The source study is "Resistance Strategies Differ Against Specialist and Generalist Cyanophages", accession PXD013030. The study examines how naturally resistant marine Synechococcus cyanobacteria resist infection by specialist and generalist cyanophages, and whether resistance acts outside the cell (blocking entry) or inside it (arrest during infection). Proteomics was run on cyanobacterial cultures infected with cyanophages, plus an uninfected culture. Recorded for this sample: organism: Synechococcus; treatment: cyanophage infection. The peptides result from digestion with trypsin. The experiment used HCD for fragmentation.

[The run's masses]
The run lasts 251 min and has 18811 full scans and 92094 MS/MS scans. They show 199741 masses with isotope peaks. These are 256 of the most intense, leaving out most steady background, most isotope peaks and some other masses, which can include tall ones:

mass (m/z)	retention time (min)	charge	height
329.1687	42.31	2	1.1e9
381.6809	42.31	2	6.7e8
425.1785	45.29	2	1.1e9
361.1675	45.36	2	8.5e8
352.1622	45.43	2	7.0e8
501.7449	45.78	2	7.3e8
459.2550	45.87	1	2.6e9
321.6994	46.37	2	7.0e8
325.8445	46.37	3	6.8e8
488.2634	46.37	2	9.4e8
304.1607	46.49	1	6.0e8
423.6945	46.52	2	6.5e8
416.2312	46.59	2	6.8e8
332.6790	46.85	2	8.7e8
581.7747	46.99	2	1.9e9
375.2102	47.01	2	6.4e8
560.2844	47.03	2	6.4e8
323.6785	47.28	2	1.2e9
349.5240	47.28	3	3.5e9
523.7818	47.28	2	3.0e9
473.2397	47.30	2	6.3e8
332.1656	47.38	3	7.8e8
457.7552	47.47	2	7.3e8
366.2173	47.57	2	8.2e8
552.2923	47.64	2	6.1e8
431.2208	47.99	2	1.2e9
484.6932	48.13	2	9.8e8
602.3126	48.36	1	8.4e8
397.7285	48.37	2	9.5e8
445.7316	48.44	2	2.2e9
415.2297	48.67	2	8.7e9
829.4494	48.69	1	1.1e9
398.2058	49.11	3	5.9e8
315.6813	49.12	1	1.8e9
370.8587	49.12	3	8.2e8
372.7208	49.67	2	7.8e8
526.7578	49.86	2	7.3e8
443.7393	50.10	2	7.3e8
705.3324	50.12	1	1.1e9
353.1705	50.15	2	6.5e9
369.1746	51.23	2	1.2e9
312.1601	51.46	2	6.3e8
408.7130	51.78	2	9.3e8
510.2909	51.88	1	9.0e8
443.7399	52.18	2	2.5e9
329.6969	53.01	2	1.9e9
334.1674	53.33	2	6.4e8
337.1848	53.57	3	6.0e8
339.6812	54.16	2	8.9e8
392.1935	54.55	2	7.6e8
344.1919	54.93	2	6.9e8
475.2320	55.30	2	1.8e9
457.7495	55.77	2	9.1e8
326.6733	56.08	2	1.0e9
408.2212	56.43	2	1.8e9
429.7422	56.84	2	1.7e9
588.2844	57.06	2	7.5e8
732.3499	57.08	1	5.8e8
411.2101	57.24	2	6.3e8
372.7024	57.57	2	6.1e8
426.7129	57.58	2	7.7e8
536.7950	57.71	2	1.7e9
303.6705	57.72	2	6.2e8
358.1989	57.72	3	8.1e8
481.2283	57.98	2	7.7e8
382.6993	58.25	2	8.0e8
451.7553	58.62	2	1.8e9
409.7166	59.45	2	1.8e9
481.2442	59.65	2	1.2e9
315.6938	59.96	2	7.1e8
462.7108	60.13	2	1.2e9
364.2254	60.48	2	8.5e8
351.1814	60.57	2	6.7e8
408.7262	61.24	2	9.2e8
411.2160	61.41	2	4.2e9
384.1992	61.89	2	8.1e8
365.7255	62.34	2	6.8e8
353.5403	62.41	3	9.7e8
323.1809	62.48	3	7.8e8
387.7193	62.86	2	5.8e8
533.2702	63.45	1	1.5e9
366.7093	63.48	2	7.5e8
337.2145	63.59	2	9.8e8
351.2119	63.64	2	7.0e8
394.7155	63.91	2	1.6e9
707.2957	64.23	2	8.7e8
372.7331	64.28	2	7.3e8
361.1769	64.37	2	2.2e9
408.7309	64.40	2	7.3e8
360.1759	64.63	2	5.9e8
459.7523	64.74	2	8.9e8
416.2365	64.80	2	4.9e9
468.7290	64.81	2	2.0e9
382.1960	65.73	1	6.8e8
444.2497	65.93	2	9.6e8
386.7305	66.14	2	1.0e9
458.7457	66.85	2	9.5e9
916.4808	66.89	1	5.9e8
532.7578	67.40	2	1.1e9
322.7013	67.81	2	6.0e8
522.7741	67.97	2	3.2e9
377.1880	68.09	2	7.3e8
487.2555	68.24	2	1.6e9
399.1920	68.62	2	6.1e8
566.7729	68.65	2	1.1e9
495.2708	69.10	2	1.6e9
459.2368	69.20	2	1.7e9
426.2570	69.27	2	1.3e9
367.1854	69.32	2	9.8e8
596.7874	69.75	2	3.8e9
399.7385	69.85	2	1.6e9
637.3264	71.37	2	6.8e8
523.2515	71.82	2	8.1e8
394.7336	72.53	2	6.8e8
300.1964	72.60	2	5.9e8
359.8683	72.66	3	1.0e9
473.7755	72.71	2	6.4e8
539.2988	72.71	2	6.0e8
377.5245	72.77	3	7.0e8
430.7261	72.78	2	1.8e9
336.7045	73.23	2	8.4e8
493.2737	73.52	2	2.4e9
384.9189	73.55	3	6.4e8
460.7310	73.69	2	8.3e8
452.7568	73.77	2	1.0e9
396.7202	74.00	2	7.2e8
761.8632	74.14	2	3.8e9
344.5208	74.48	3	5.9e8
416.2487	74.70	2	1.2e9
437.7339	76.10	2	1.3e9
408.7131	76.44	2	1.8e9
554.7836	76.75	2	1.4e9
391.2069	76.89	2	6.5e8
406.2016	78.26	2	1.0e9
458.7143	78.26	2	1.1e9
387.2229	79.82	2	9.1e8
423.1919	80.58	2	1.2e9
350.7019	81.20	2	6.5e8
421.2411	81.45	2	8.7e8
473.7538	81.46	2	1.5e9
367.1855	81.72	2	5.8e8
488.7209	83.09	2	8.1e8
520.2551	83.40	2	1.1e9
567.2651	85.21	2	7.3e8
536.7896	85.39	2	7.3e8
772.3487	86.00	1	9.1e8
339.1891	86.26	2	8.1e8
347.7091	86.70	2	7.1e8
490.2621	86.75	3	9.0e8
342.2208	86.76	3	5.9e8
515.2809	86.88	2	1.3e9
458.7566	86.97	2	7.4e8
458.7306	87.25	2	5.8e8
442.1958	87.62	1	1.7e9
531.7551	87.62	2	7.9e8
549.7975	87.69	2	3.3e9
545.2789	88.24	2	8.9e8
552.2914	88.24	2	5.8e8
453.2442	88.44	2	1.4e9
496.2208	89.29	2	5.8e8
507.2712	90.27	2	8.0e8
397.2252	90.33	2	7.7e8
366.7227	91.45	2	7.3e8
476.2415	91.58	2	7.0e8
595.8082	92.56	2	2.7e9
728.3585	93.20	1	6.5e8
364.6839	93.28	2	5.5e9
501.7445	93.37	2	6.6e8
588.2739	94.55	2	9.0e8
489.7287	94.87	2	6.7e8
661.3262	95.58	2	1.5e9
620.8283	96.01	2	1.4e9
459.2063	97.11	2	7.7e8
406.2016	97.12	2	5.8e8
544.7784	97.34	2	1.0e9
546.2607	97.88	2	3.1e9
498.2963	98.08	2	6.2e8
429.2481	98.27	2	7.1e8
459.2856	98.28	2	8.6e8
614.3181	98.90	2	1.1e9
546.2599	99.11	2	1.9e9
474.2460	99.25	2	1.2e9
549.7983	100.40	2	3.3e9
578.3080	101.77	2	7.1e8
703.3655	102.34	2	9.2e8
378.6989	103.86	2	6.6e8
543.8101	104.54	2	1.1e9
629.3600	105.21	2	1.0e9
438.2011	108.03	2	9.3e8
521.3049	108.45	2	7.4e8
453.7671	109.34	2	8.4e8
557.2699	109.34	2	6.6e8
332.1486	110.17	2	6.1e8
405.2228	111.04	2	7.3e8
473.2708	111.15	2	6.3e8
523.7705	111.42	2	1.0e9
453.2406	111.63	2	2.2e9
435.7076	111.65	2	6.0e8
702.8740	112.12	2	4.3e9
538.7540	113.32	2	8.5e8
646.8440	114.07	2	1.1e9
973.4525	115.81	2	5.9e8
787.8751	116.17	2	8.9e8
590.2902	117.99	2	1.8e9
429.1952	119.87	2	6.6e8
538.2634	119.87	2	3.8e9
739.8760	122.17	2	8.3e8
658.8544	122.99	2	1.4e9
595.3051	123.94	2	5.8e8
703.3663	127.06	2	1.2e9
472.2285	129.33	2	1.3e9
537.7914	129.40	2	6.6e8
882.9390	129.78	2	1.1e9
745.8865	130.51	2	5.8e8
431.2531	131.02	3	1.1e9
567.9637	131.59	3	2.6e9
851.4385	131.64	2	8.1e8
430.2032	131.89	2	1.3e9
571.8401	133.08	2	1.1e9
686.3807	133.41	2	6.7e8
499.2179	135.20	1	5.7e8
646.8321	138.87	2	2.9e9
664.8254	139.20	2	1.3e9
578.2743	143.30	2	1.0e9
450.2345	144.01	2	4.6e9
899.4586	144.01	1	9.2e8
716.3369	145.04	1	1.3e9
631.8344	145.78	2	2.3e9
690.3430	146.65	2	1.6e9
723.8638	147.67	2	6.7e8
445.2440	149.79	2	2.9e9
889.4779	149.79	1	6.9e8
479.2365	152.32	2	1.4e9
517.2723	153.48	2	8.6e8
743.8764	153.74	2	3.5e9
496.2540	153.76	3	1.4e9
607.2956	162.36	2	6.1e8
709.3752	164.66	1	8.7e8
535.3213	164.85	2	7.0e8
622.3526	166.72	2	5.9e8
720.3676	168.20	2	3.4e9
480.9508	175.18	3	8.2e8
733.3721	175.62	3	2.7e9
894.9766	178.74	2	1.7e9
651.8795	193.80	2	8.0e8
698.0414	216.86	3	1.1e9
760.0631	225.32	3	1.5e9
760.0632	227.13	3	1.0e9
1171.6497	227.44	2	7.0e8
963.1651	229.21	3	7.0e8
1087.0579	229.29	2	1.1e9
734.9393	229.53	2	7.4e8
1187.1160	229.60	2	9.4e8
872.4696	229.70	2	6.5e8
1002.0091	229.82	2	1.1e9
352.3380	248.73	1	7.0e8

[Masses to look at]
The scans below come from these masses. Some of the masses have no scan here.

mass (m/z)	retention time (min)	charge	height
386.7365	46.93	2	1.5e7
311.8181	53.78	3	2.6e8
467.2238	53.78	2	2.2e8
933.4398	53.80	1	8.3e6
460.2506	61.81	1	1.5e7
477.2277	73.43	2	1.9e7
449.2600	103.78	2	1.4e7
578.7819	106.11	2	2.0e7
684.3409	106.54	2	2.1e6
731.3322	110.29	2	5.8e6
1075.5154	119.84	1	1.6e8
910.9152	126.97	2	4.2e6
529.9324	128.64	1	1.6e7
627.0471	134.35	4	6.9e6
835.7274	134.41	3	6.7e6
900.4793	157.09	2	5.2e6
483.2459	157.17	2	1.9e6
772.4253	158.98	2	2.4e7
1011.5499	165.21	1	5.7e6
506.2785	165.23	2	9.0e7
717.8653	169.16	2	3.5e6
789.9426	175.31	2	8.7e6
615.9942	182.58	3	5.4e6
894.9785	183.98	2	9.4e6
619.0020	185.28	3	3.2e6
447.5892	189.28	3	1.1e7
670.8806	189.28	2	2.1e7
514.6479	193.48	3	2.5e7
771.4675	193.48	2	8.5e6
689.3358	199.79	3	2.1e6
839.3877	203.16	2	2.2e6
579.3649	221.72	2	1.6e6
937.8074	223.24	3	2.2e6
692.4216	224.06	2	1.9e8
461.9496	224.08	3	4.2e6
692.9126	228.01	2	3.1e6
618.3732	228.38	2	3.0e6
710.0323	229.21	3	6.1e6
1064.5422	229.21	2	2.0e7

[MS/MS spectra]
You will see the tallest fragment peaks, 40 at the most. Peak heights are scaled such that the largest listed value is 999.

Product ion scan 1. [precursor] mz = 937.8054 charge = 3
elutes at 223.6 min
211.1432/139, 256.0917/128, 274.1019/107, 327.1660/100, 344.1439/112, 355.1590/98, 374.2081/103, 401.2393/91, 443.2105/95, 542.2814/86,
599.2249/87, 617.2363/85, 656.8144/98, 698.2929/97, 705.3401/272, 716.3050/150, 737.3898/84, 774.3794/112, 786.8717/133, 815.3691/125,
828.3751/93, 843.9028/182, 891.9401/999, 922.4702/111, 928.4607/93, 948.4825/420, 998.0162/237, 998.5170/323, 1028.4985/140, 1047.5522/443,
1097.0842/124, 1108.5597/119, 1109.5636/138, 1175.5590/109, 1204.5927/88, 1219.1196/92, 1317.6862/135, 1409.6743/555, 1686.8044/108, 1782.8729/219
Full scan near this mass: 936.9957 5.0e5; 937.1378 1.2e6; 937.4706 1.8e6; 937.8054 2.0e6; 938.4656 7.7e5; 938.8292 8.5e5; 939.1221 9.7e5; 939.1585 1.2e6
Sequence: ADGMDQVVVLPLYPHFSISTSGSSFR via the M+1 peak
Reliability: 0.80
Alternative assignments: ADGMDQ[Deamidated]VVVLPLYPHFSISTSGSSFR (confidence 0.10)
The 1 Da shift has two readings: isotope or deamidation.
Annotation for the first candidate: b16²⁺ = 891.9401 | y13 = 1409.6743 | y19²⁺ = 1047.5522 | y17²⁺ = 948.4825 | y18²⁺ isotope = 998.5170 | y13²⁺ = 705.3401 | y18²⁺ = 998.0162 | b16 = 1782.8729 | b10 = 1028.4985 | int(LP) = 211.1432 | y14²⁺ = 786.8717 | y20²⁺ = 1097.0842 | y11 = 1175.5590 | int(PLY) = 374.2081 | y12²⁺ = 656.8144 | y8 = 828.3751

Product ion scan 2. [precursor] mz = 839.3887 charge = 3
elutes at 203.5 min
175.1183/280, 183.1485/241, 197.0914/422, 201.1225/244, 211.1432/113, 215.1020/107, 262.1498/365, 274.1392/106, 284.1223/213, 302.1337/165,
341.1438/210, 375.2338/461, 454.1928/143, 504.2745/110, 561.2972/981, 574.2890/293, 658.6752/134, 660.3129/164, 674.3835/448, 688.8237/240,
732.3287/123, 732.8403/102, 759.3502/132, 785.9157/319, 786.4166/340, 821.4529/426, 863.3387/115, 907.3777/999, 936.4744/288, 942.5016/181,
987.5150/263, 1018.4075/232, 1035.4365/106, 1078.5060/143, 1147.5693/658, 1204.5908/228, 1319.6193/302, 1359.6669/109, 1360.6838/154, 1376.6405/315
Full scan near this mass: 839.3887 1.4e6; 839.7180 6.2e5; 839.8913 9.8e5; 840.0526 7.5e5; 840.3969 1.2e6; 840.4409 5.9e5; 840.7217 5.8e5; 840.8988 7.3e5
Sequence: no confident match

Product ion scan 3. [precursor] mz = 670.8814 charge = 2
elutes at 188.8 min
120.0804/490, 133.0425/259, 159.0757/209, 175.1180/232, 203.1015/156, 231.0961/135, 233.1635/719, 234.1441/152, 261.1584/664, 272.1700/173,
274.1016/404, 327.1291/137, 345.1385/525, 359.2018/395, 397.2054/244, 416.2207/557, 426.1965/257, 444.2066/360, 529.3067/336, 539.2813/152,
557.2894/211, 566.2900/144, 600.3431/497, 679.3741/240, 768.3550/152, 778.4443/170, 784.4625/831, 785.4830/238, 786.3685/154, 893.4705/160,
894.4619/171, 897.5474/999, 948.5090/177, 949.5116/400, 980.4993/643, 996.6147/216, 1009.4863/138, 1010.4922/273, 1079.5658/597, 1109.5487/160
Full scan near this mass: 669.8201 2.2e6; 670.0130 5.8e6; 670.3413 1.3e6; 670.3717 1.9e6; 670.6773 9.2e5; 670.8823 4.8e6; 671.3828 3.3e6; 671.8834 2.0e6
Sequence: SADAVLLAAIGSPR
Reliability: 0.99
Annotation: y9 = 897.5474 | y8 = 784.4625 | y4 = 416.2207 | b4 = 345.1385 | y6 = 600.3431 | b3 = 274.1016 | y3 = 359.2018 | b5 = 444.2066 | y5 = 529.3067 | b5-H2O = 426.1965 | y1 = 175.1180 | y10 = 996.6147 | b6 = 557.2894 | b2 = 159.0757 | y2 = 272.1700 | b6-H2O = 539.2813 | b4-H2O = 327.1291

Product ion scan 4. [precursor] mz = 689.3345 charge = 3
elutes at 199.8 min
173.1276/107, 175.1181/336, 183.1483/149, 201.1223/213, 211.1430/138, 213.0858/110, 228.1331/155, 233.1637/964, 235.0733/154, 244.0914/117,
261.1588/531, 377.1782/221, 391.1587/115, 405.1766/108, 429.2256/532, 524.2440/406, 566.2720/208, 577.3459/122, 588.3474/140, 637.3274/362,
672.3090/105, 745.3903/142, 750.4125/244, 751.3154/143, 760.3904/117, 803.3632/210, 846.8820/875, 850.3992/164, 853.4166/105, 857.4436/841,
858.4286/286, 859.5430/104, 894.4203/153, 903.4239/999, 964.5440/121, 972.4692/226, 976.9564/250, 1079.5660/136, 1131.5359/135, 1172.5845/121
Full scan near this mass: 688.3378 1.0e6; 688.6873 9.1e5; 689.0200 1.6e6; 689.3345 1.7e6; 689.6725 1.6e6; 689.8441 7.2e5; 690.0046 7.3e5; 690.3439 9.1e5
Sequence: LFISC[Carbamidomethyl]NDHDTLLLFSDR
Reliability: 0.99
Annotation: y15²⁺ = 903.4239 | a2 = 233.1637 | y14²⁺ = 846.8820 | b2 = 261.1588 | y4 = 524.2440 | y5 = 637.3274 | y1 = 175.1181 | y16²⁺ = 976.9564 | y6 = 750.4125 | y3 = 377.1782 | int(IS) = 201.1223 | y13²⁺ = 803.3632 | y15-H2O²⁺ = 894.4203 | y9 = 1079.5660 | y8 = 964.5440 | int(IS-CO) = 173.1276

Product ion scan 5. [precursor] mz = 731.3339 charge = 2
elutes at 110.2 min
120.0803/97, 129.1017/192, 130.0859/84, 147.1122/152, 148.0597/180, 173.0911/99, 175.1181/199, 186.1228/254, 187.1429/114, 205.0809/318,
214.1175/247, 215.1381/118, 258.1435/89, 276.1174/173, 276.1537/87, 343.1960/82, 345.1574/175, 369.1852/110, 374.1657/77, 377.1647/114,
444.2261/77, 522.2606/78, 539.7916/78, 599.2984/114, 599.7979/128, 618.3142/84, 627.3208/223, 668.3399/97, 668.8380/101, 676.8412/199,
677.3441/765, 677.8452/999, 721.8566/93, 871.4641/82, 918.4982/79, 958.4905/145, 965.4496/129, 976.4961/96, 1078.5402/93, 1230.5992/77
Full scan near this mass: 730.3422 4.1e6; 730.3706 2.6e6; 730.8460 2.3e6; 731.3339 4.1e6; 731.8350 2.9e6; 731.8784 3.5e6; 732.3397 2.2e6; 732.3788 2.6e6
Sequence: NVMVNDGQQVTAGE
Reliability: 0.99
Annotation: y2 = 205.0809 | a2 = 186.1228 | b2 = 214.1175 | y1 = 148.0597 | b3 = 345.1574 | y3 = 276.1174 | y4 = 377.1647 | b4 = 444.2261

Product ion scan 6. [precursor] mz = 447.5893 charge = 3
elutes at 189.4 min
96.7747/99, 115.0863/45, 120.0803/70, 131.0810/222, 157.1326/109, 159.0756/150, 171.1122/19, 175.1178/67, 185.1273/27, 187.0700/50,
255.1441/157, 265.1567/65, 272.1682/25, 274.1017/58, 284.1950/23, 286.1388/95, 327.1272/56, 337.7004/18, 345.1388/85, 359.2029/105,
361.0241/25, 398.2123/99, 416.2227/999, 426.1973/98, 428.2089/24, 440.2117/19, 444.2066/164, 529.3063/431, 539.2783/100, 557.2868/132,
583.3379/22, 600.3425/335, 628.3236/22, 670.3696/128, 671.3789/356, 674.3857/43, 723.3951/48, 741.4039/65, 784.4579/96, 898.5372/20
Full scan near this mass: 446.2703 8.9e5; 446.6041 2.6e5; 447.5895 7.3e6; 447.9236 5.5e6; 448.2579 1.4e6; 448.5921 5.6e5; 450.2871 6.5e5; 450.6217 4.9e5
The same neutral mass as scan 3, at another charge. Shared peaks include scan 3's b6, y1, y2, y3, y4, y5, y6 and y8.
Sequence: SADAVLLAAIGSPR
Reliability: 0.99
Annotation: y4 = 416.2227 | y5 = 529.3063 | y7 = 671.3789 | y6 = 600.3425 | a2 = 131.0810 | b5 = 444.2066 | y2-NH3 = 255.1441 | b2 = 159.0756 | b6 = 557.2868 | b7 = 670.3696 | int(LA-CO) = 157.1326 | y3 = 359.2029 | b6-H2O = 539.2783 | y4-H2O = 398.2123 | b5-H2O = 426.1973 | y8 = 784.4579 | int(DAV) = 286.1388 | b4 = 345.1388 | y1 = 175.1178 | b8 = 741.4039 | y5²⁺ = 265.1567 | b3 = 274.1017 | b4-H2O = 327.1272 | int(AD) = 187.0700 | b8-H2O = 723.3951 | int(LA) = 185.1273 | y2 = 272.1682 | int(AVL) = 284.1950 | int(AV) = 171.1122

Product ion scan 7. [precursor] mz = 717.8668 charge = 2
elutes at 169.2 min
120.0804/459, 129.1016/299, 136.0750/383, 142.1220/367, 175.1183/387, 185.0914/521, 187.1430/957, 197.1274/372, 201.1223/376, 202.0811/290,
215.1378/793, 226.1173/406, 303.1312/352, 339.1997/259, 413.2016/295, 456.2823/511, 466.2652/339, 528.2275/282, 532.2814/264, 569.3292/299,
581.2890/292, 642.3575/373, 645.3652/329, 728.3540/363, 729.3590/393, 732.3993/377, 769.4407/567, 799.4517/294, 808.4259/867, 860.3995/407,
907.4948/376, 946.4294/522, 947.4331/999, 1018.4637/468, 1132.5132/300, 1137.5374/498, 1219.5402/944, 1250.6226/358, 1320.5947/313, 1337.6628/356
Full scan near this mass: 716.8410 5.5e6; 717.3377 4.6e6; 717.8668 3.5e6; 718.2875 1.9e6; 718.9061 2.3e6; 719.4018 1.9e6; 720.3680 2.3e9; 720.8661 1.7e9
Sequence: PSLDDVYLQATGR
Reliability: 0.99
Annotation: y7 = 808.4259 | b2 = 185.0914 | y1 = 175.1183 | imm(Y) = 136.0750 | y8 = 907.4948 | y11 = 1250.6226 | y12 = 1337.6628 | y6 = 645.3652 | b4 = 413.2016 | b5 = 528.2275 | y5 = 532.2814

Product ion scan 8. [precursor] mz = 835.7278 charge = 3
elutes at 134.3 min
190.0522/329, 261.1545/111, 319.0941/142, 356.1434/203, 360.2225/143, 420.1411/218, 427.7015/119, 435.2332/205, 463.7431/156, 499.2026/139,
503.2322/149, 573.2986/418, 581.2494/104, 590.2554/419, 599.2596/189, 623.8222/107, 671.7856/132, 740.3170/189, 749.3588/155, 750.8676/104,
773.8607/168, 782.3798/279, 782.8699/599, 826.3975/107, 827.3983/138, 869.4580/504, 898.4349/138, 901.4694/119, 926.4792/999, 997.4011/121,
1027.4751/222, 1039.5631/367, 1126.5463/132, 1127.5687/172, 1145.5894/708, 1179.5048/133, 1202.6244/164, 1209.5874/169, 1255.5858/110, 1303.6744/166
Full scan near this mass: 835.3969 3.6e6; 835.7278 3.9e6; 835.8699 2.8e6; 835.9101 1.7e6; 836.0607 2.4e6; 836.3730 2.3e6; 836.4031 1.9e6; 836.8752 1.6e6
Sequence: no peptide assigned

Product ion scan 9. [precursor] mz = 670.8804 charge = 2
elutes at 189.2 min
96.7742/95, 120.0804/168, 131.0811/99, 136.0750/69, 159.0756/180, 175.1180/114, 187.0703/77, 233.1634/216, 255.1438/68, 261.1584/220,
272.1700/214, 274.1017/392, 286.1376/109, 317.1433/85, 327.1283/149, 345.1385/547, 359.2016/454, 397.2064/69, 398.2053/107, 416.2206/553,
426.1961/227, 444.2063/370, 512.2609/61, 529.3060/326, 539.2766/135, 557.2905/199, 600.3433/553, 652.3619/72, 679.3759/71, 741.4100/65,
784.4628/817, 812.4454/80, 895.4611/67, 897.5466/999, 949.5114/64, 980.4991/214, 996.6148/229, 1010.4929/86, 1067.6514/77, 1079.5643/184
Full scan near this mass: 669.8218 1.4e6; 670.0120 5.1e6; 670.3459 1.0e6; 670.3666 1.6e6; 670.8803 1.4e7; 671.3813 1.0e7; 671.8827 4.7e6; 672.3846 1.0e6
The same neutral mass as scan 6, at another charge and at about the same time. Shared peaks include that scan's b8, y1, y2, y3, y4, y5, y6 and y8.
Sequence: SADAVLLAAIGSPR
Reliability: 0.99
Annotation: y9 = 897.5466 | y8 = 784.4628 | y4 = 416.2206 | y6 = 600.3433 | b4 = 345.1385 | y3 = 359.2016 | b3 = 274.1017 | b5 = 444.2063 | y5 = 529.3060 | y10 = 996.6148 | b5-H2O = 426.1961 | y2 = 272.1700 | b6 = 557.2905 | b2 = 159.0756 | b4-H2O = 327.1283 | b6-H2O = 539.2766 | y1 = 175.1180 | int(DAV) = 286.1376 | a2 = 131.0811 | a4 = 317.1433 | b9 = 812.4454 | int(AD) = 187.0703 | y11 = 1067.6514 | b7-H2O = 652.3619 | y2-NH3 = 255.1438 | b8 = 741.4100

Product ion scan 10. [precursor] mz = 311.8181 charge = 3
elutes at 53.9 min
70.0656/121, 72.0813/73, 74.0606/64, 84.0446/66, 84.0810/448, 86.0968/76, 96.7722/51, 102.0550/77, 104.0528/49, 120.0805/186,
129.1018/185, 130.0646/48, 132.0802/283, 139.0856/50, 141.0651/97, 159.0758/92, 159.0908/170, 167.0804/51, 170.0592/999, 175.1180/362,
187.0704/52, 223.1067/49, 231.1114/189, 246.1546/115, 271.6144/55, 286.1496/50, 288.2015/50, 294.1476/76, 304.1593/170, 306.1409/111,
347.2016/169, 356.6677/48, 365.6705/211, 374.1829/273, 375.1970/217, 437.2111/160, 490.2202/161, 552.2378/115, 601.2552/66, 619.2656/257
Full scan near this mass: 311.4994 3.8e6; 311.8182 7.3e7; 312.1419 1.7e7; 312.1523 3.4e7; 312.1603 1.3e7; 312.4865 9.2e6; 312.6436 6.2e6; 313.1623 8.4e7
Sequence: WKEDAER
Reliability: 0.99
Annotation: imm(K-NH3) = 84.0810 | y1 = 175.1180 | y6²⁺ = 374.1829 | y5 = 619.2656 | y3 = 375.1970 | y6-NH3²⁺ = 365.6705 | y2 = 304.1593 | imm(W) = 159.0908 | y4 = 490.2202 | p-NH3³⁺ = 306.1409 | imm(E) = 102.0550 | imm(E-H2O) = 84.0446 | y5-H2O = 601.2552 | b4-NH3²⁺ = 271.6144 | y2-H2O = 286.1496

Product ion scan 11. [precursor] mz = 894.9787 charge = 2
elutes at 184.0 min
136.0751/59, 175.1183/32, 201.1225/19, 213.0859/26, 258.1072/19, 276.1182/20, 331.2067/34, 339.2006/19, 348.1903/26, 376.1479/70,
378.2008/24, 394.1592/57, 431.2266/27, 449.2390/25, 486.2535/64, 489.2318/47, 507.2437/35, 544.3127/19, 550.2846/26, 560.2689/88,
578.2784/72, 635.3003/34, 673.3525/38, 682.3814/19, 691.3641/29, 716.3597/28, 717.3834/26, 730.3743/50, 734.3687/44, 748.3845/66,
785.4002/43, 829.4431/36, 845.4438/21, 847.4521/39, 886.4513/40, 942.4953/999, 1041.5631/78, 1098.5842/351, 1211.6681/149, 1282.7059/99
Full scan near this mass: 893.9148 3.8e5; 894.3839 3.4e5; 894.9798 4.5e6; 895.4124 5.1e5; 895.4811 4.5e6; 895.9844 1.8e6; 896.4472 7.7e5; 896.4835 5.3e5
Sequence: ETYLALGVPGASVAEGVR
Reliability: 0.99
Annotation: y10 = 942.4953 | y12 = 1098.5842 | y13 = 1211.6681 | y14 = 1282.7059 | b5-H2O = 560.2689 | y11 = 1041.5631 | b5 = 578.2784 | b3-H2O = 376.1479 | b7 = 748.3845 | imm(Y) = 136.0751 | b3 = 394.1592 | b7-H2O = 730.3743 | b4-H2O = 489.2318 | b8 = 847.4521 | b6-H2O = 673.3525 | b8-H2O = 829.4431 | b4 = 507.2437 | y3 = 331.2067 | y1 = 175.1183 | b6 = 691.3641 | int(YLA) = 348.1903 | b2-H2O = 213.0859 | a5 = 550.2846 | y7 = 717.3834 | int(TYLA) = 449.2390 | int(TYL) = 378.2008 | y9 = 845.4438 | int(AEG) = 258.1072

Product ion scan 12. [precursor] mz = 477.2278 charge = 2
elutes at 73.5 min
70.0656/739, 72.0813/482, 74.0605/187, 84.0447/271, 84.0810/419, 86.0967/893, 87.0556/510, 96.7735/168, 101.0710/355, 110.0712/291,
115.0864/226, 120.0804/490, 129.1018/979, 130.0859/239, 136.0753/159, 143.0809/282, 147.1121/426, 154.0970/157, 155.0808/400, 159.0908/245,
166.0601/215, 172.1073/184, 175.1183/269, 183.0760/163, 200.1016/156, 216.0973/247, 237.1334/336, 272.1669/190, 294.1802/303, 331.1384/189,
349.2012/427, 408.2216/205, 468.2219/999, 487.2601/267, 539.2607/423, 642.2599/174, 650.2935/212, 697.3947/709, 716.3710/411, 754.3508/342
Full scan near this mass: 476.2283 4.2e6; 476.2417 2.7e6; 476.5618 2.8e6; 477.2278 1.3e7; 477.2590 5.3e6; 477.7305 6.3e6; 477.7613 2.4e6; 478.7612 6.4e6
Sequence: QASQMNFK
Reliability: 0.99
Annotation: p-H2O²⁺ = 468.2219 | y1-H2O = 129.1018 | imm(N) = 87.0556 | imm(F) = 120.0804 | y1 = 147.1121 | y4 = 539.2607 | imm(K-NH3) = 84.0810 | a1 = 101.0710 | y6 = 754.3508 | y2 = 294.1802 | imm(Q-NH3) = 84.0447 | y1-NH3 = 130.0859 | y5-NH3 = 650.2935 | y3 = 408.2216 | a2 = 172.1073 | b6-H2O = 642.2599 | b2-NH3 = 183.0760 | b2 = 200.1016

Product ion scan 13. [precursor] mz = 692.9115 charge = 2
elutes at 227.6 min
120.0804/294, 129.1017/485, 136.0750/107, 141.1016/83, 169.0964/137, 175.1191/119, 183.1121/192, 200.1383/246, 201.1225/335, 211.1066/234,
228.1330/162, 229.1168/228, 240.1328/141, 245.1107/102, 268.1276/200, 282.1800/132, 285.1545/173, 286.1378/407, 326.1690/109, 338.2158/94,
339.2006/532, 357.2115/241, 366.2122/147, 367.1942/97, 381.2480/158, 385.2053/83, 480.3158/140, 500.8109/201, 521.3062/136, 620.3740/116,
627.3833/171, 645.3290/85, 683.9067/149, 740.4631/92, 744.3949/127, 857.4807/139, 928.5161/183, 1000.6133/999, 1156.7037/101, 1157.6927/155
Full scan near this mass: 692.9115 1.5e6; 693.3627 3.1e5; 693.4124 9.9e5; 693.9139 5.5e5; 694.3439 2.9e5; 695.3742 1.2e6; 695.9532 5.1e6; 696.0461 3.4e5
Sequence: Q[Deamidated]VGVPALVVFLNK
Reliability: 0.90
Annotation: y9 = 1000.6133 | y1-H2O = 129.1017 | b3 = 286.1378 | a2 = 201.1225 | imm(F) = 120.0804 | int(LN-CO) = 200.1383 | y3-NH3 = 357.2115 | b2-H2O = 211.1066 | b2 = 229.1168 | y9²⁺ = 500.8109 | b3-H2O = 268.1276 | int(PALVVF) = 627.3833 | int(LN) = 228.1330 | int(VPAL) = 381.2480 | p-H2O²⁺ = 683.9067 | int(PALVV) = 480.3158 | int(PA) = 169.0964 | y4 = 521.3062 | int(PAL) = 282.1800 | y5 = 620.3740 | y11 = 1156.7037 | b4-H2O = 367.1942 | int(PA-CO) = 141.1016 | b4 = 385.2053

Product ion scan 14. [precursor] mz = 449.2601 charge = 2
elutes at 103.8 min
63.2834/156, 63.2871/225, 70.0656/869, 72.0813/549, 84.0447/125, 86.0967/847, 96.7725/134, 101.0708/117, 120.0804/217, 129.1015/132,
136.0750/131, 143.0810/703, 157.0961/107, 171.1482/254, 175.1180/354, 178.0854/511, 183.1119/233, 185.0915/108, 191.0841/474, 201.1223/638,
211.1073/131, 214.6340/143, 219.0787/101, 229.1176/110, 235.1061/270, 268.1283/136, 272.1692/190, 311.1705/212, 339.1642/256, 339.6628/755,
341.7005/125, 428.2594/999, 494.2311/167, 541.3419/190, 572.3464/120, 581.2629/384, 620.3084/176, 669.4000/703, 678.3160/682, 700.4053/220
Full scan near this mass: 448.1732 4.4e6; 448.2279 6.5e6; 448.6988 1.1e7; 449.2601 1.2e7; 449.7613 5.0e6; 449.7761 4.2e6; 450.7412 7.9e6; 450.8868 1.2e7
Sequence: EVGALPGVR
Reliability: 0.95
Annotation: y4 = 428.2594 | imm(P) = 70.0656 | imm(L/I) = 86.0967 | y7 = 669.4000 | a2 = 201.1223 | imm(V) = 72.0813 | y1 = 175.1180 | b4-H2O = 339.1642 | y5 = 541.3419 | y4²⁺ = 214.6340 | b3-H2O = 268.1283 | int(VG-CO) = 129.1015 | b2-H2O = 211.1073 | imm(E-H2O) = 84.0447 | b2 = 229.1176 | int(VG) = 157.0961

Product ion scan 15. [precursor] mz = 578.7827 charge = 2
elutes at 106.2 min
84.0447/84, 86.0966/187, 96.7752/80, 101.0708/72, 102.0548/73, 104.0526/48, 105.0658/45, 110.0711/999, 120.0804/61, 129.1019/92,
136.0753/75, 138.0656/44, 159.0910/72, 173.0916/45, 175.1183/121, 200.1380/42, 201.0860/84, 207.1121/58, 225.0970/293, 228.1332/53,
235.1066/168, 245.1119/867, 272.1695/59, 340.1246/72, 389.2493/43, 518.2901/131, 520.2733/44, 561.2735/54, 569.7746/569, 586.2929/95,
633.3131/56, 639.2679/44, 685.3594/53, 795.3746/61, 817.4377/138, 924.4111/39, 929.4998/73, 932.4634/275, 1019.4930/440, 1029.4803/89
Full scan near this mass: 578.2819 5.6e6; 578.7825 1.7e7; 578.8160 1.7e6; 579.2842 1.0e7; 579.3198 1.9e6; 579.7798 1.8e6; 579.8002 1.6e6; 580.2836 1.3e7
Sequence: HSDAIDE[Methyl]LSR
Reliability: 0.60
Annotation: imm(H) = 110.0711 | p-H2O²⁺ = 569.7746 | y9 = 1019.4930 | b2 = 225.0970 | y8 = 932.4634 | imm(L/I) = 86.0966 | y7 = 817.4377 | y4 = 518.2901 | y1 = 175.1183 | b3 = 340.1246 | y5 = 633.3131 | b6 = 639.2679

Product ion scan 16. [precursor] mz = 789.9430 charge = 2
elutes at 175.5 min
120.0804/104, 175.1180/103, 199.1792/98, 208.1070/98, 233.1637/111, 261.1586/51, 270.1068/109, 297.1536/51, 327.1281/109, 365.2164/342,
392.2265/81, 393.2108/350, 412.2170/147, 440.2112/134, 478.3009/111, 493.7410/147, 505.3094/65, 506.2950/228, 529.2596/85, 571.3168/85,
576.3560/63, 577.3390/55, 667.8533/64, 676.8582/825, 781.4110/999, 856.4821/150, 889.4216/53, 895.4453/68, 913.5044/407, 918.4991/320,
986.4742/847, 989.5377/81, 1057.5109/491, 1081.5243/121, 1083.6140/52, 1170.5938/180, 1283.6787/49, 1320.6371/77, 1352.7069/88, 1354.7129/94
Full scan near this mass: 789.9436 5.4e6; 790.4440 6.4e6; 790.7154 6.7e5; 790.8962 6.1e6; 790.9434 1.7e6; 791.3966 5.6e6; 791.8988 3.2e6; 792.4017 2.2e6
Sequence: LLPGDGIGPEITAVAR
Reliability: 0.90
Annotation: y14²⁺ = 676.8582 | y9 = 913.5044 | y8 = 856.4821 | int(PGDGI) = 440.2112 | int(PGD) = 270.1068 | int(PGDG) = 327.1281 | y1 = 175.1180 | a2 = 199.1792 | y14 = 1352.7069 | y14-H2O²⁺ = 667.8533 | y11 = 1083.6140

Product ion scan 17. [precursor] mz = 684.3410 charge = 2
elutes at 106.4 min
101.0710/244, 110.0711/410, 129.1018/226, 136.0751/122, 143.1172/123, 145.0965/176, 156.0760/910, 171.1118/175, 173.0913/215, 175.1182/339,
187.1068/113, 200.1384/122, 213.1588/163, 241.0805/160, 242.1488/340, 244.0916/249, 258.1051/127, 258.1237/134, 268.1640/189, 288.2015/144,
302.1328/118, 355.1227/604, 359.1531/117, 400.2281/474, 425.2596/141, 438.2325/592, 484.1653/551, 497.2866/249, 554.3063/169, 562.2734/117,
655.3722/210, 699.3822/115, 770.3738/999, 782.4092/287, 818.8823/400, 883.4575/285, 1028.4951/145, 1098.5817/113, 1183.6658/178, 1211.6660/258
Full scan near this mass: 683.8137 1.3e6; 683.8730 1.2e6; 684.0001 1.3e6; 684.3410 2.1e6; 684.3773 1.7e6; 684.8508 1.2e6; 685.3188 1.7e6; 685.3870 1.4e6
Sequence: none found

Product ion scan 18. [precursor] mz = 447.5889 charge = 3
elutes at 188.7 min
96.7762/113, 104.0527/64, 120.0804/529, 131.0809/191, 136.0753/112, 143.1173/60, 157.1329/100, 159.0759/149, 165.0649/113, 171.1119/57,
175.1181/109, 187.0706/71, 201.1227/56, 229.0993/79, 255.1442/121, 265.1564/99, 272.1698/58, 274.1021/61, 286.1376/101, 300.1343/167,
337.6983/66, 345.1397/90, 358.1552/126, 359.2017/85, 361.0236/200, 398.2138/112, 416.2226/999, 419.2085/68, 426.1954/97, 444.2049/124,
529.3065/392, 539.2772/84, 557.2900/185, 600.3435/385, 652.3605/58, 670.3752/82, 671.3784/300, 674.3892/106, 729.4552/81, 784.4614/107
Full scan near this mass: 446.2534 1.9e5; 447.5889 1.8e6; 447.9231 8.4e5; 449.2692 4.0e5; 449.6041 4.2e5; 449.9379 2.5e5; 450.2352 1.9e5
Same precursor as scan 6. The peaks in common include scan 6's y2, y3, y4, y5, y5²⁺, y6, y7 and y8.
Sequence: SADAVLLAAIGSPR
Reliability: 0.99
Annotation: y4 = 416.2226 | y5 = 529.3065 | y6 = 600.3435 | y7 = 671.3784 | a2 = 131.0809 | b6 = 557.2900 | b2 = 159.0759 | b5 = 444.2049 | y2-NH3 = 255.1442 | y4-H2O = 398.2138 | y1 = 175.1181 | y8 = 784.4614 | int(DAV) = 286.1376 | y5²⁺ = 265.1564 | b5-H2O = 426.1954 | b4 = 345.1397 | y3 = 359.2017 | b6-H2O = 539.2772 | b7 = 670.3752 | int(AD) = 187.0706 | b3 = 274.1021 | int(AV-CO) = 143.1173 | y2 = 272.1698 | b7-H2O = 652.3605 | int(AV) = 171.1119

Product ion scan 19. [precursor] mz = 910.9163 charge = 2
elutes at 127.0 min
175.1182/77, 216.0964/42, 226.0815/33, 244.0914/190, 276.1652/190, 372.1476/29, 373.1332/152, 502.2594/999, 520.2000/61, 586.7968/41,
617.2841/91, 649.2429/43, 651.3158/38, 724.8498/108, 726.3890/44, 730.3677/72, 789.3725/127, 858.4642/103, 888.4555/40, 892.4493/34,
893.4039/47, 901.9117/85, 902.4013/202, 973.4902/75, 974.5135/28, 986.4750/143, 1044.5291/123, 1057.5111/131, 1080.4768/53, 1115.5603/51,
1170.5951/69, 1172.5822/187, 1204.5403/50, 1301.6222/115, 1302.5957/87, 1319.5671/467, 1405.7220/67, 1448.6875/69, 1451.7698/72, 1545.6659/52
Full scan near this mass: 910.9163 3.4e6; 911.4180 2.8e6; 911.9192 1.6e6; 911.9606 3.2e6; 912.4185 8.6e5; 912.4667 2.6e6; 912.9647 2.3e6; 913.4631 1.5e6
Sequence: none found

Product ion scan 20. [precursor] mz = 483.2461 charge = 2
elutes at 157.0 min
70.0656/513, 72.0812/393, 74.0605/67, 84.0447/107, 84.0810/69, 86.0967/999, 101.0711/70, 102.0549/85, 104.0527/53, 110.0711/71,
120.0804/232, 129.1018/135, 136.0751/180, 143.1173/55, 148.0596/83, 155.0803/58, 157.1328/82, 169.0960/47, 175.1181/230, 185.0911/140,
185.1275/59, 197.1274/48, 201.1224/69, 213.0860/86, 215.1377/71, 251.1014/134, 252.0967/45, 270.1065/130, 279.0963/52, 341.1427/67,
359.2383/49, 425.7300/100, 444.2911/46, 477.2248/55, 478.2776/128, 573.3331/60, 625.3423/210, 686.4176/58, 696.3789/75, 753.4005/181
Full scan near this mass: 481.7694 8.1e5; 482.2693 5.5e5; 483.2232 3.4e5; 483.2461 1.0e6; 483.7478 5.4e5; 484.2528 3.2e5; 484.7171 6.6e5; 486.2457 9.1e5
Sequence: DPGAFGVFR
Reliability: 0.99
Annotation: imm(P) = 70.0656 | imm(V) = 72.0812 | imm(F) = 120.0804 | y1 = 175.1181 | y5 = 625.3423 | y7 = 753.4005 | a2 = 185.0911 | b3 = 270.1065 | y4 = 478.2776 | y8²⁺ = 425.7300 | b2 = 213.0860 | y6 = 696.3789 | b4 = 341.1427 | int(PG) = 155.0803 | b3-H2O = 252.0967

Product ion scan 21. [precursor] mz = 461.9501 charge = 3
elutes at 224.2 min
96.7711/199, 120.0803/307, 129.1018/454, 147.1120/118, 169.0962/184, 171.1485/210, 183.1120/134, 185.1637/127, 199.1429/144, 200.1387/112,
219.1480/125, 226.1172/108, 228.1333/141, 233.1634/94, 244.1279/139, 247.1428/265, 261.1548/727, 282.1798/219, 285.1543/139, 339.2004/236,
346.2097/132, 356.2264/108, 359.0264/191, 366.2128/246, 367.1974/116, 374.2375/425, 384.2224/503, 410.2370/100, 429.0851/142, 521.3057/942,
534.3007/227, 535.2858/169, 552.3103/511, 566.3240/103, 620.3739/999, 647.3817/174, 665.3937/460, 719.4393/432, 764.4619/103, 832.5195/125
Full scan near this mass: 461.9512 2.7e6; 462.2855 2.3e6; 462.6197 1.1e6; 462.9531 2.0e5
Compared with scan 13, this peptide measures about 0.98 Da lighter. Recurring here: scan 13's y4 and y5. Shifted by that mass: that scan's b2 to 228.1333, b3 to 285.1543, b4 to 384.2224.
Sequence: QVGVPALVVFLNK
Reliability: 0.99
Annotation: y5 = 620.3739 | y4 = 521.3057 | y2 = 261.1548 | b6 = 552.3103 | b4 = 384.2224 | b7 = 665.3937 | y1-H2O = 129.1018 | y6 = 719.4393 | y3 = 374.2375 | imm(F) = 120.0803 | int(VF) = 247.1428 | b4-H2O = 366.2128 | b6-H2O = 534.3007 | int(PAL) = 282.1798 | int(VV-CO) = 171.1485 | int(PA) = 169.0962 | b7-H2O = 647.3817 | b6-NH3 = 535.2858 | int(VV) = 199.1429 | b2 = 228.1333 | b3 = 285.1543 | y2-NH3 = 244.1279 | int(VVF) = 346.2097 | int(VF-CO) = 219.1480 | y7 = 832.5195 | y1 = 147.1120 | b4-NH3 = 367.1974 | a2 = 200.1387 | y3-H2O = 356.2264 | b8 = 764.4619

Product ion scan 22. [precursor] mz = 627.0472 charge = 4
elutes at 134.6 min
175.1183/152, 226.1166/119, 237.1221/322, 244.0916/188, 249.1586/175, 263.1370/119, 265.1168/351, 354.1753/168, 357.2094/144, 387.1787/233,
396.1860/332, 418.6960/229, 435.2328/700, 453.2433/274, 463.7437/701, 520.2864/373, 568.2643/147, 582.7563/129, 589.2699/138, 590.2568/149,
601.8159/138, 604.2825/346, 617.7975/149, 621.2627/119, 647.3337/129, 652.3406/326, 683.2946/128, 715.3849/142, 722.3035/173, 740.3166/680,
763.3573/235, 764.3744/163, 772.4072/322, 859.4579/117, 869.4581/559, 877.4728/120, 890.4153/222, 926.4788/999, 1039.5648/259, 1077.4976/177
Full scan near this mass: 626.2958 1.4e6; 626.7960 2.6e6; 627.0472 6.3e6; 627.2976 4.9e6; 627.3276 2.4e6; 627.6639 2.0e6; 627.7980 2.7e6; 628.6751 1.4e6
Sequence: unknown

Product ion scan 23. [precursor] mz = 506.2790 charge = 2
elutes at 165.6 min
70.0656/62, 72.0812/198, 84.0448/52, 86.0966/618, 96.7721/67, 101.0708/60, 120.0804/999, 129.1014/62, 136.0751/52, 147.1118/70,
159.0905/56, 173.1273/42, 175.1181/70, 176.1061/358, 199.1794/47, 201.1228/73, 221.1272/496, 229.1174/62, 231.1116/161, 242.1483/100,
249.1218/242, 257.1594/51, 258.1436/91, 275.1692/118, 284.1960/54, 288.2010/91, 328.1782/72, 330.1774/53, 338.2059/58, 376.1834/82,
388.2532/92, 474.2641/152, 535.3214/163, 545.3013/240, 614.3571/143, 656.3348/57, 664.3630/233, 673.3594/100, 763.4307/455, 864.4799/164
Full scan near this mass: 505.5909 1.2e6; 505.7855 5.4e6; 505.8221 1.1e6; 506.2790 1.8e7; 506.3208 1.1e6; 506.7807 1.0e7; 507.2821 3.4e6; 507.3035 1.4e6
Sequence: FTVEFLQK
Reliability: 0.99
Annotation: imm(F) = 120.0804 | imm(L/I) = 86.0966 | a2 = 221.1272 | y6 = 763.4307 | b2 = 249.1218 | y5 = 664.3630 | imm(V) = 72.0812 | y7 = 864.4799 | y4 = 535.3214 | b2-H2O = 231.1116 | y2 = 275.1692 | int(LQ) = 242.1483 | y3 = 388.2532 | y2-NH3 = 258.1436 | int(VEF) = 376.1834 | int(TV) = 201.1228 | y1 = 147.1118 | y1-H2O = 129.1014 | int(VE) = 229.1174 | imm(Q) = 101.0708 | b3-H2O = 330.1774 | imm(E-H2O) = 84.0448 | y2-H2O = 257.1594 | int(TV-CO) = 173.1273

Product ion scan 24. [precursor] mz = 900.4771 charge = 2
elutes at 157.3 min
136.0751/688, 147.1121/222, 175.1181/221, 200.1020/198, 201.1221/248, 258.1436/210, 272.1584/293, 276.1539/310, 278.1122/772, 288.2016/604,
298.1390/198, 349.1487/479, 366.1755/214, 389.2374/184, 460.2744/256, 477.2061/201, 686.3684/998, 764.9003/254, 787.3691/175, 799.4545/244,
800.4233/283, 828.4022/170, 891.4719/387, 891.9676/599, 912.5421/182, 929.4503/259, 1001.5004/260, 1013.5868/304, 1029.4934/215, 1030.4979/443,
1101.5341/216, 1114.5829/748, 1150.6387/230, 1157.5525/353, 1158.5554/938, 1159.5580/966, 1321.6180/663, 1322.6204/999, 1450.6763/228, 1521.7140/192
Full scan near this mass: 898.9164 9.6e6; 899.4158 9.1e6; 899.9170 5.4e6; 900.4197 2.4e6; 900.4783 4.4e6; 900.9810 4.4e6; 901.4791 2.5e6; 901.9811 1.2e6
Sequence: unknown

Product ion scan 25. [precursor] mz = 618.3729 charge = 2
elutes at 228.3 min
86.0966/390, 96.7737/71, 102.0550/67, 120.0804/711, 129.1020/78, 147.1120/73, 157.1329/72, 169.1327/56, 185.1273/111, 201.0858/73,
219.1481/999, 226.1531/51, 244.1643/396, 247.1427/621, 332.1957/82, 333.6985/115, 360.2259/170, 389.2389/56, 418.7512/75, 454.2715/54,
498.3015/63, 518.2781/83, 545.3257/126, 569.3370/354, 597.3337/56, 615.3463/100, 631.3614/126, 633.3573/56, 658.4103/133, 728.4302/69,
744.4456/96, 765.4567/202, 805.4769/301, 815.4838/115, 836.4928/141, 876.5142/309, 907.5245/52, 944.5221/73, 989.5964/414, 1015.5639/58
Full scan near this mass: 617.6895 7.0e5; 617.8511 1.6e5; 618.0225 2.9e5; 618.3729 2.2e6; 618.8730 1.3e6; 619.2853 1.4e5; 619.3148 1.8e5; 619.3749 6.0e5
Sequence: FVLAFLTSIPK
Reliability: 0.99
Annotation: a2 = 219.1481 | imm(F) = 120.0804 | b2 = 247.1427 | y9 = 989.5964 | y2 = 244.1643 | imm(L/I) = 86.0966 | y8 = 876.5142 | y7 = 805.4769 | b3 = 360.2259 | y6 = 658.4103 | y5 = 545.3257 | int(LA) = 185.1273 | int(LAF) = 332.1957 | y1-H2O = 129.1020 | y1 = 147.1120 | int(LA-CO) = 157.1329 | y2-H2O = 226.1531

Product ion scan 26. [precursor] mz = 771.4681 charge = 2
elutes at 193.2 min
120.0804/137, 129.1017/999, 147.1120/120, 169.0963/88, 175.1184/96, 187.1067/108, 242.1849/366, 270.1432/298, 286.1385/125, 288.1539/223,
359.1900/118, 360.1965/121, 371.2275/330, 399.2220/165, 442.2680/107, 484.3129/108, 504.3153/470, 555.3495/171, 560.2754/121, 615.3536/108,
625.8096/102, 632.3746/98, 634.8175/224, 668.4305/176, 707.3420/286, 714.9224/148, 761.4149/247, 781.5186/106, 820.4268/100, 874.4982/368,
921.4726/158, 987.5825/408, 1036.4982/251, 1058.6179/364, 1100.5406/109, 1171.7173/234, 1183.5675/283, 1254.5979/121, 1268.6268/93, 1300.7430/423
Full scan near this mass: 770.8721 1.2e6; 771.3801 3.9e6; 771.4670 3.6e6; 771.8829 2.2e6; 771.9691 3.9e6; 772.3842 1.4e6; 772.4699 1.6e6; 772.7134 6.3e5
Sequence: LKELALLEQPFIK
Reliability: 0.99
Annotation: y1-H2O = 129.1017 | y4 = 504.3153 | y11 = 1300.7430 | y8 = 987.5825 | y7 = 874.4982 | b2 = 242.1849 | y9 = 1058.6179 | b3 = 371.2275 | y6 = 761.4149 | b6 = 668.4305 | b5 = 555.3495 | y12²⁺ = 714.9224 | imm(F) = 120.0804 | y1 = 147.1120 | b4 = 484.3129 | b7 = 781.5186 | y5 = 632.3746

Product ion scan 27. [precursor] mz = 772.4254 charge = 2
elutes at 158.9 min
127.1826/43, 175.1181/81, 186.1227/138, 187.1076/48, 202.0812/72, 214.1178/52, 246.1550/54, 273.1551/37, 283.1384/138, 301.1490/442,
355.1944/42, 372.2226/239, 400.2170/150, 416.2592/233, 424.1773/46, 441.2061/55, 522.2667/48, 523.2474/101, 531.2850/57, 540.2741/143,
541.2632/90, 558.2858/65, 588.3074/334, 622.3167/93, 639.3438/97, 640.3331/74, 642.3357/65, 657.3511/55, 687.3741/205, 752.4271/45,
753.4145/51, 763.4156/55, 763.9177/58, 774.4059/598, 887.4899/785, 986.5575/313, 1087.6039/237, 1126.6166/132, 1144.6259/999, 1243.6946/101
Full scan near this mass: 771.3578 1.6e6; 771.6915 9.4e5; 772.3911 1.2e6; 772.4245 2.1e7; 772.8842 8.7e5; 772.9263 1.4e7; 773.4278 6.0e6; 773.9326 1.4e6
Sequence: VSNVGSLVTVGDGIAR
Reliability: 0.60
Alternative assignments: VSNVGSVLTVGDGIAR (confidence 0.15)
The order of two neighbouring residues is in doubt.
Annotation for the first candidate: y12 = 1144.6259 | y9 = 887.4899 | b3 = 301.1490 | y6 = 588.3074 | a4 = 372.2226 | y11 = 1087.6039 | y4 = 416.2592 | y7 = 687.3741 | b4 = 400.2170 | b3-H2O = 283.1384 | int(NV-CO) = 186.1227 | y12-H2O = 1126.6166 | y13 = 1243.6946 | b7-H2O = 639.3438 | y1 = 175.1181 | b7-NH3 = 640.3331 | int(SN) = 202.0812 | p-H2O²⁺ isotope = 763.9177 | y5 = 531.2850 | b7 = 657.3511 | p-H2O²⁺ = 763.4156 | y2 = 246.1550 | int(NV) = 214.1178 | b2 = 187.1076 | a3 = 273.1551

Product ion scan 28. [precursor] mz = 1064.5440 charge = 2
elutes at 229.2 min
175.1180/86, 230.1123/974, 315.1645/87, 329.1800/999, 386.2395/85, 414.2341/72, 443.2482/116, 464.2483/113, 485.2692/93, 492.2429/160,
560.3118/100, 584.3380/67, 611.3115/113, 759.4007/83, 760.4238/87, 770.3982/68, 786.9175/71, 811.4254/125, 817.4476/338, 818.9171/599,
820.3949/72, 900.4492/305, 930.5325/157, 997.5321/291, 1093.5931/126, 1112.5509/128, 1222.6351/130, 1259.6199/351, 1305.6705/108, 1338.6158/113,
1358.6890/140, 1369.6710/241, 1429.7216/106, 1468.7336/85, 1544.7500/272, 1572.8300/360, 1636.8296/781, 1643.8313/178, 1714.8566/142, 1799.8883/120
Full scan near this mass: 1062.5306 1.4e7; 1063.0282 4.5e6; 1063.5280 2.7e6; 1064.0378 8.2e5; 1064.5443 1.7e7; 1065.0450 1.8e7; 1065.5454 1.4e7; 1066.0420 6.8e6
Sequence: LSNVAVDAVFDSVSIATTYR
Reliability: 0.99
Annotation: y11 = 1259.6199 | y9 = 997.5321 | y14 = 1544.7500 | y15 = 1643.8313 | y16 = 1714.8566 | y12 = 1358.6890 | y10 = 1112.5509 | y7 = 811.4254 | y5 = 611.3115 | y13 = 1429.7216 | b5 = 485.2692 | b3 = 315.1645 | y1 = 175.1180 | a4 = 386.2395 | b4 = 414.2341 | b8 = 770.3982 | b6 = 584.3380

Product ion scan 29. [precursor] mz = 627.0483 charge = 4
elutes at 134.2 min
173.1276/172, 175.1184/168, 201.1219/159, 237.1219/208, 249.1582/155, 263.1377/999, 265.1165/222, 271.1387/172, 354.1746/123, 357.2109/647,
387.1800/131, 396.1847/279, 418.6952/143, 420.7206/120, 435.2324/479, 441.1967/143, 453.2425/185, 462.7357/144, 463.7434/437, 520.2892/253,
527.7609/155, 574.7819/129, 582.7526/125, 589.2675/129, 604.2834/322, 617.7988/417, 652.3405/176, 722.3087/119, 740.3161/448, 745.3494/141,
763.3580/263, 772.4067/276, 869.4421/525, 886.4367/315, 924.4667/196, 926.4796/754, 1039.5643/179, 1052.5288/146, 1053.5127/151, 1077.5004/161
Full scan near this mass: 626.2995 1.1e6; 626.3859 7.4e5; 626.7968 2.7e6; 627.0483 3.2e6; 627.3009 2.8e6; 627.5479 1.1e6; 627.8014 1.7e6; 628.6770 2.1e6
Sequence: no confident match

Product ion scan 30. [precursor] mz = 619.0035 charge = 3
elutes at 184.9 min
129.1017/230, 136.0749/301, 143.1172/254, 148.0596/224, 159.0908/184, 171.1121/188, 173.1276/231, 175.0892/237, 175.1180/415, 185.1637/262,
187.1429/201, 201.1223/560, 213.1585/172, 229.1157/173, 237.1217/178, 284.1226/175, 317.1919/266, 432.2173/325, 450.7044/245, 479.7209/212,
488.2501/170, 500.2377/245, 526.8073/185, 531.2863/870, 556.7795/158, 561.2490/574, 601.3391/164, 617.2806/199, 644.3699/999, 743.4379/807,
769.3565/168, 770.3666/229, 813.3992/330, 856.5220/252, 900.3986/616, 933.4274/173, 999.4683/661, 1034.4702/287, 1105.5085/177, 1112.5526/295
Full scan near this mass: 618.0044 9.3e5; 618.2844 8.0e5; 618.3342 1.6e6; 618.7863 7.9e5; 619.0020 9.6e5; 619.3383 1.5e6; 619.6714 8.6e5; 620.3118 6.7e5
Sequence: SE[Methyl]GKNSPADVLVLVDAAR
Reliability: 0.60
Alternative assignments: SEGK[Methyl]NSPADVLVLVDAAR (confidence 0.20); SEGKNSPAD[Methyl]VLVLVDAAR (confidence 0.10)
The peaks do not settle the modification site.
Annotation for the first candidate: y6 = 644.3699 | y5 = 531.2863 | y7 = 743.4379 | b10 = 999.4683 | b9 = 900.3986 | y1 = 175.1180 | y4 = 432.2173 | b11 = 1112.5526 | y3 = 317.1919 | int(VL-CO) = 185.1637 | y8 = 856.5220 | b10²⁺ = 500.2377 | b9²⁺ = 450.7044 | b6 = 617.2806 | y10-H2O²⁺ = 526.8073 | int(PAD) = 284.1226 | int(VL) = 213.1585 | b11²⁺ = 556.7795

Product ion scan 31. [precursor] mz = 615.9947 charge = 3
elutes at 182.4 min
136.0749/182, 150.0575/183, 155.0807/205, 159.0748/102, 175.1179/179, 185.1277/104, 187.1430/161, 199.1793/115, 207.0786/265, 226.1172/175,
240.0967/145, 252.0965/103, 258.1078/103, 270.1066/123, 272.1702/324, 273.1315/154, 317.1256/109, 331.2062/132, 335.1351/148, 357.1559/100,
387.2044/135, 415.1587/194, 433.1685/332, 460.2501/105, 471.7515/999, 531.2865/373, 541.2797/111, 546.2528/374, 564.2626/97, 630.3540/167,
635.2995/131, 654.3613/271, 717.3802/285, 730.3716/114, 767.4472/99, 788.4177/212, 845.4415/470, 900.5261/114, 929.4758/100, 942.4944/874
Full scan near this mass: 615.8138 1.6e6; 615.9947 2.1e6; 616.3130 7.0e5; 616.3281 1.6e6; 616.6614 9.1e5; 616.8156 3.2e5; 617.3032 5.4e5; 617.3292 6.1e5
Against scan 11, this peptide measures about 57.02 Da heavier. Recurring here: scan 11's y1, y3, y7, y9 and y10. Shifted by that mass: that scan's b4 to 564.2626, b5 to 635.2995.
Sequence: [Carbamidomethyl]-ETYLALGVPGASVAEGVR
Reliability: 0.60
Alternative assignments: E[Carbamidomethyl]TYLALGVPGASVAEGVR (confidence 0.10)
The peaks do not settle the modification site.
Annotation for the first candidate: y10²⁺ = 471.7515 | y10 = 942.4944 | y9 = 845.4415 | b4-H2O = 546.2528 | y5 = 531.2865 | b3-H2O = 433.1685 | y7 = 717.3802 | y8 = 788.4177 | int(PG) = 155.0807 | imm(Y) = 136.0749 | y1 = 175.1179 | int(PGA) = 226.1172 | y6 = 630.3540 | int(AEG-H2O) = 240.0967 | y3 = 331.2062 | b5 = 635.2995 | b2-H2O = 270.1066 | b6-H2O = 730.3716 | y12-NH3²⁺ = 541.2797 | y4 = 460.2501 | int(LA) = 185.1277 | int(AEG) = 258.1078 | a1 = 159.0748 | b4 = 564.2626

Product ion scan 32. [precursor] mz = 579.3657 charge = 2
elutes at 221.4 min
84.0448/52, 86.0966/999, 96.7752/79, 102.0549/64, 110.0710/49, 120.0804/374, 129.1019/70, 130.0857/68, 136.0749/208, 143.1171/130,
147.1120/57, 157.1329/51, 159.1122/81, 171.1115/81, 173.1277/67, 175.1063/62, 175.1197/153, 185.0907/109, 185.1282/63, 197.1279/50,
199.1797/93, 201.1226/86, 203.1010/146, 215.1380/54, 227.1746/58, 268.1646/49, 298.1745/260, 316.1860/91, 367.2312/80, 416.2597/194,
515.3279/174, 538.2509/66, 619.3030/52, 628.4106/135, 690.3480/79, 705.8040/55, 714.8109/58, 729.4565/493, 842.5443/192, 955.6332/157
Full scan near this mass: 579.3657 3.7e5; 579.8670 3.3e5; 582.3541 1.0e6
Sequence: TTLLTLVGALR
Reliability: 0.70
Alternative assignments: TTLLTLIGGLR (confidence 0.25)
Another sequence also explains some of the peaks.
Annotation for the first candidate: imm(L/I) = 86.0966 | y7 = 729.4565 | b3-H2O = 298.1745 | y4 = 416.2597 | y8 = 842.5443 | y5 = 515.3279 | y9 = 955.6332 | y1 = 175.1197 | b2 = 203.1010 | y6 = 628.4106 | b2-H2O = 185.0907 | int(LL-CO) = 199.1797 | b3 = 316.1860 | int(AL) = 185.1282 | a2 = 175.1063 | int(LL) = 227.1746 | int(TL) = 215.1380 | int(AL-CO) = 157.1329 | int(TL-H2O) = 197.1279

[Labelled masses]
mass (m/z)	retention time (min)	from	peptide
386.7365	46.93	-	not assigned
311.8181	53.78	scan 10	WKEDAER
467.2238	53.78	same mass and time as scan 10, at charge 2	WKEDAER
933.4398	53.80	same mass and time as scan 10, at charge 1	WKEDAER
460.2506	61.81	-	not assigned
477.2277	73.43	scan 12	QASQMNFK
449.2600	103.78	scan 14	EVGALPGVR
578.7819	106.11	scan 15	HSDAIDE[Methyl]LSR (uncertain)
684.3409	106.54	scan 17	not assigned
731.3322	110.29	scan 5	NVMVNDGQQVTAGE
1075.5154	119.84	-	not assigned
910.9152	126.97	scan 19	not assigned
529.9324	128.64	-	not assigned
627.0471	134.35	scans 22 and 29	not assigned
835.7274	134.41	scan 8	not assigned
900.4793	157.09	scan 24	not assigned
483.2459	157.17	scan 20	DPGAFGVFR
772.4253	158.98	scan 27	VSNVGSLVTVGDGIAR (uncertain)
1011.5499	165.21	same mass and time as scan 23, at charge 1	FTVEFLQK
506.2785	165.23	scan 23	FTVEFLQK
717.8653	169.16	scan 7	PSLDDVYLQATGR
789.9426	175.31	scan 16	LLPGDGIGPEITAVAR
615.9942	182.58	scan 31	[Carbamidomethyl]-ETYLALGVPGASVAEGVR (uncertain)
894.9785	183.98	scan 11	ETYLALGVPGASVAEGVR
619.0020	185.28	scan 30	SE[Methyl]GKNSPADVLVLVDAAR (site uncertain)
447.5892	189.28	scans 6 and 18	SADAVLLAAIGSPR
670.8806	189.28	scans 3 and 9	SADAVLLAAIGSPR
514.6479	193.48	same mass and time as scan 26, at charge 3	LKELALLEQPFIK
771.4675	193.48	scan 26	LKELALLEQPFIK
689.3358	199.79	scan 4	LFISC[Carbamidomethyl]NDHDTLLLFSDR
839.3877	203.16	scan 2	not assigned
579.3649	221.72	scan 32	TTLLTLVGALR (uncertain)
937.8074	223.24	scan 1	ADGMDQVVVLPLYPHFSISTSGSSFR via the M+1 peak (uncertain)
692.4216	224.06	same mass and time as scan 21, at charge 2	QVGVPALVVFLNK
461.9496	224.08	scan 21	QVGVPALVVFLNK
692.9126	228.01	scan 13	Q[Deamidated]VGVPALVVFLNK
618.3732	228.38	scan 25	FVLAFLTSIPK
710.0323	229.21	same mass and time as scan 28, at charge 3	LSNVAVDAVFDSVSIATTYR
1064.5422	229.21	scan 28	LSNVAVDAVFDSVSIATTYR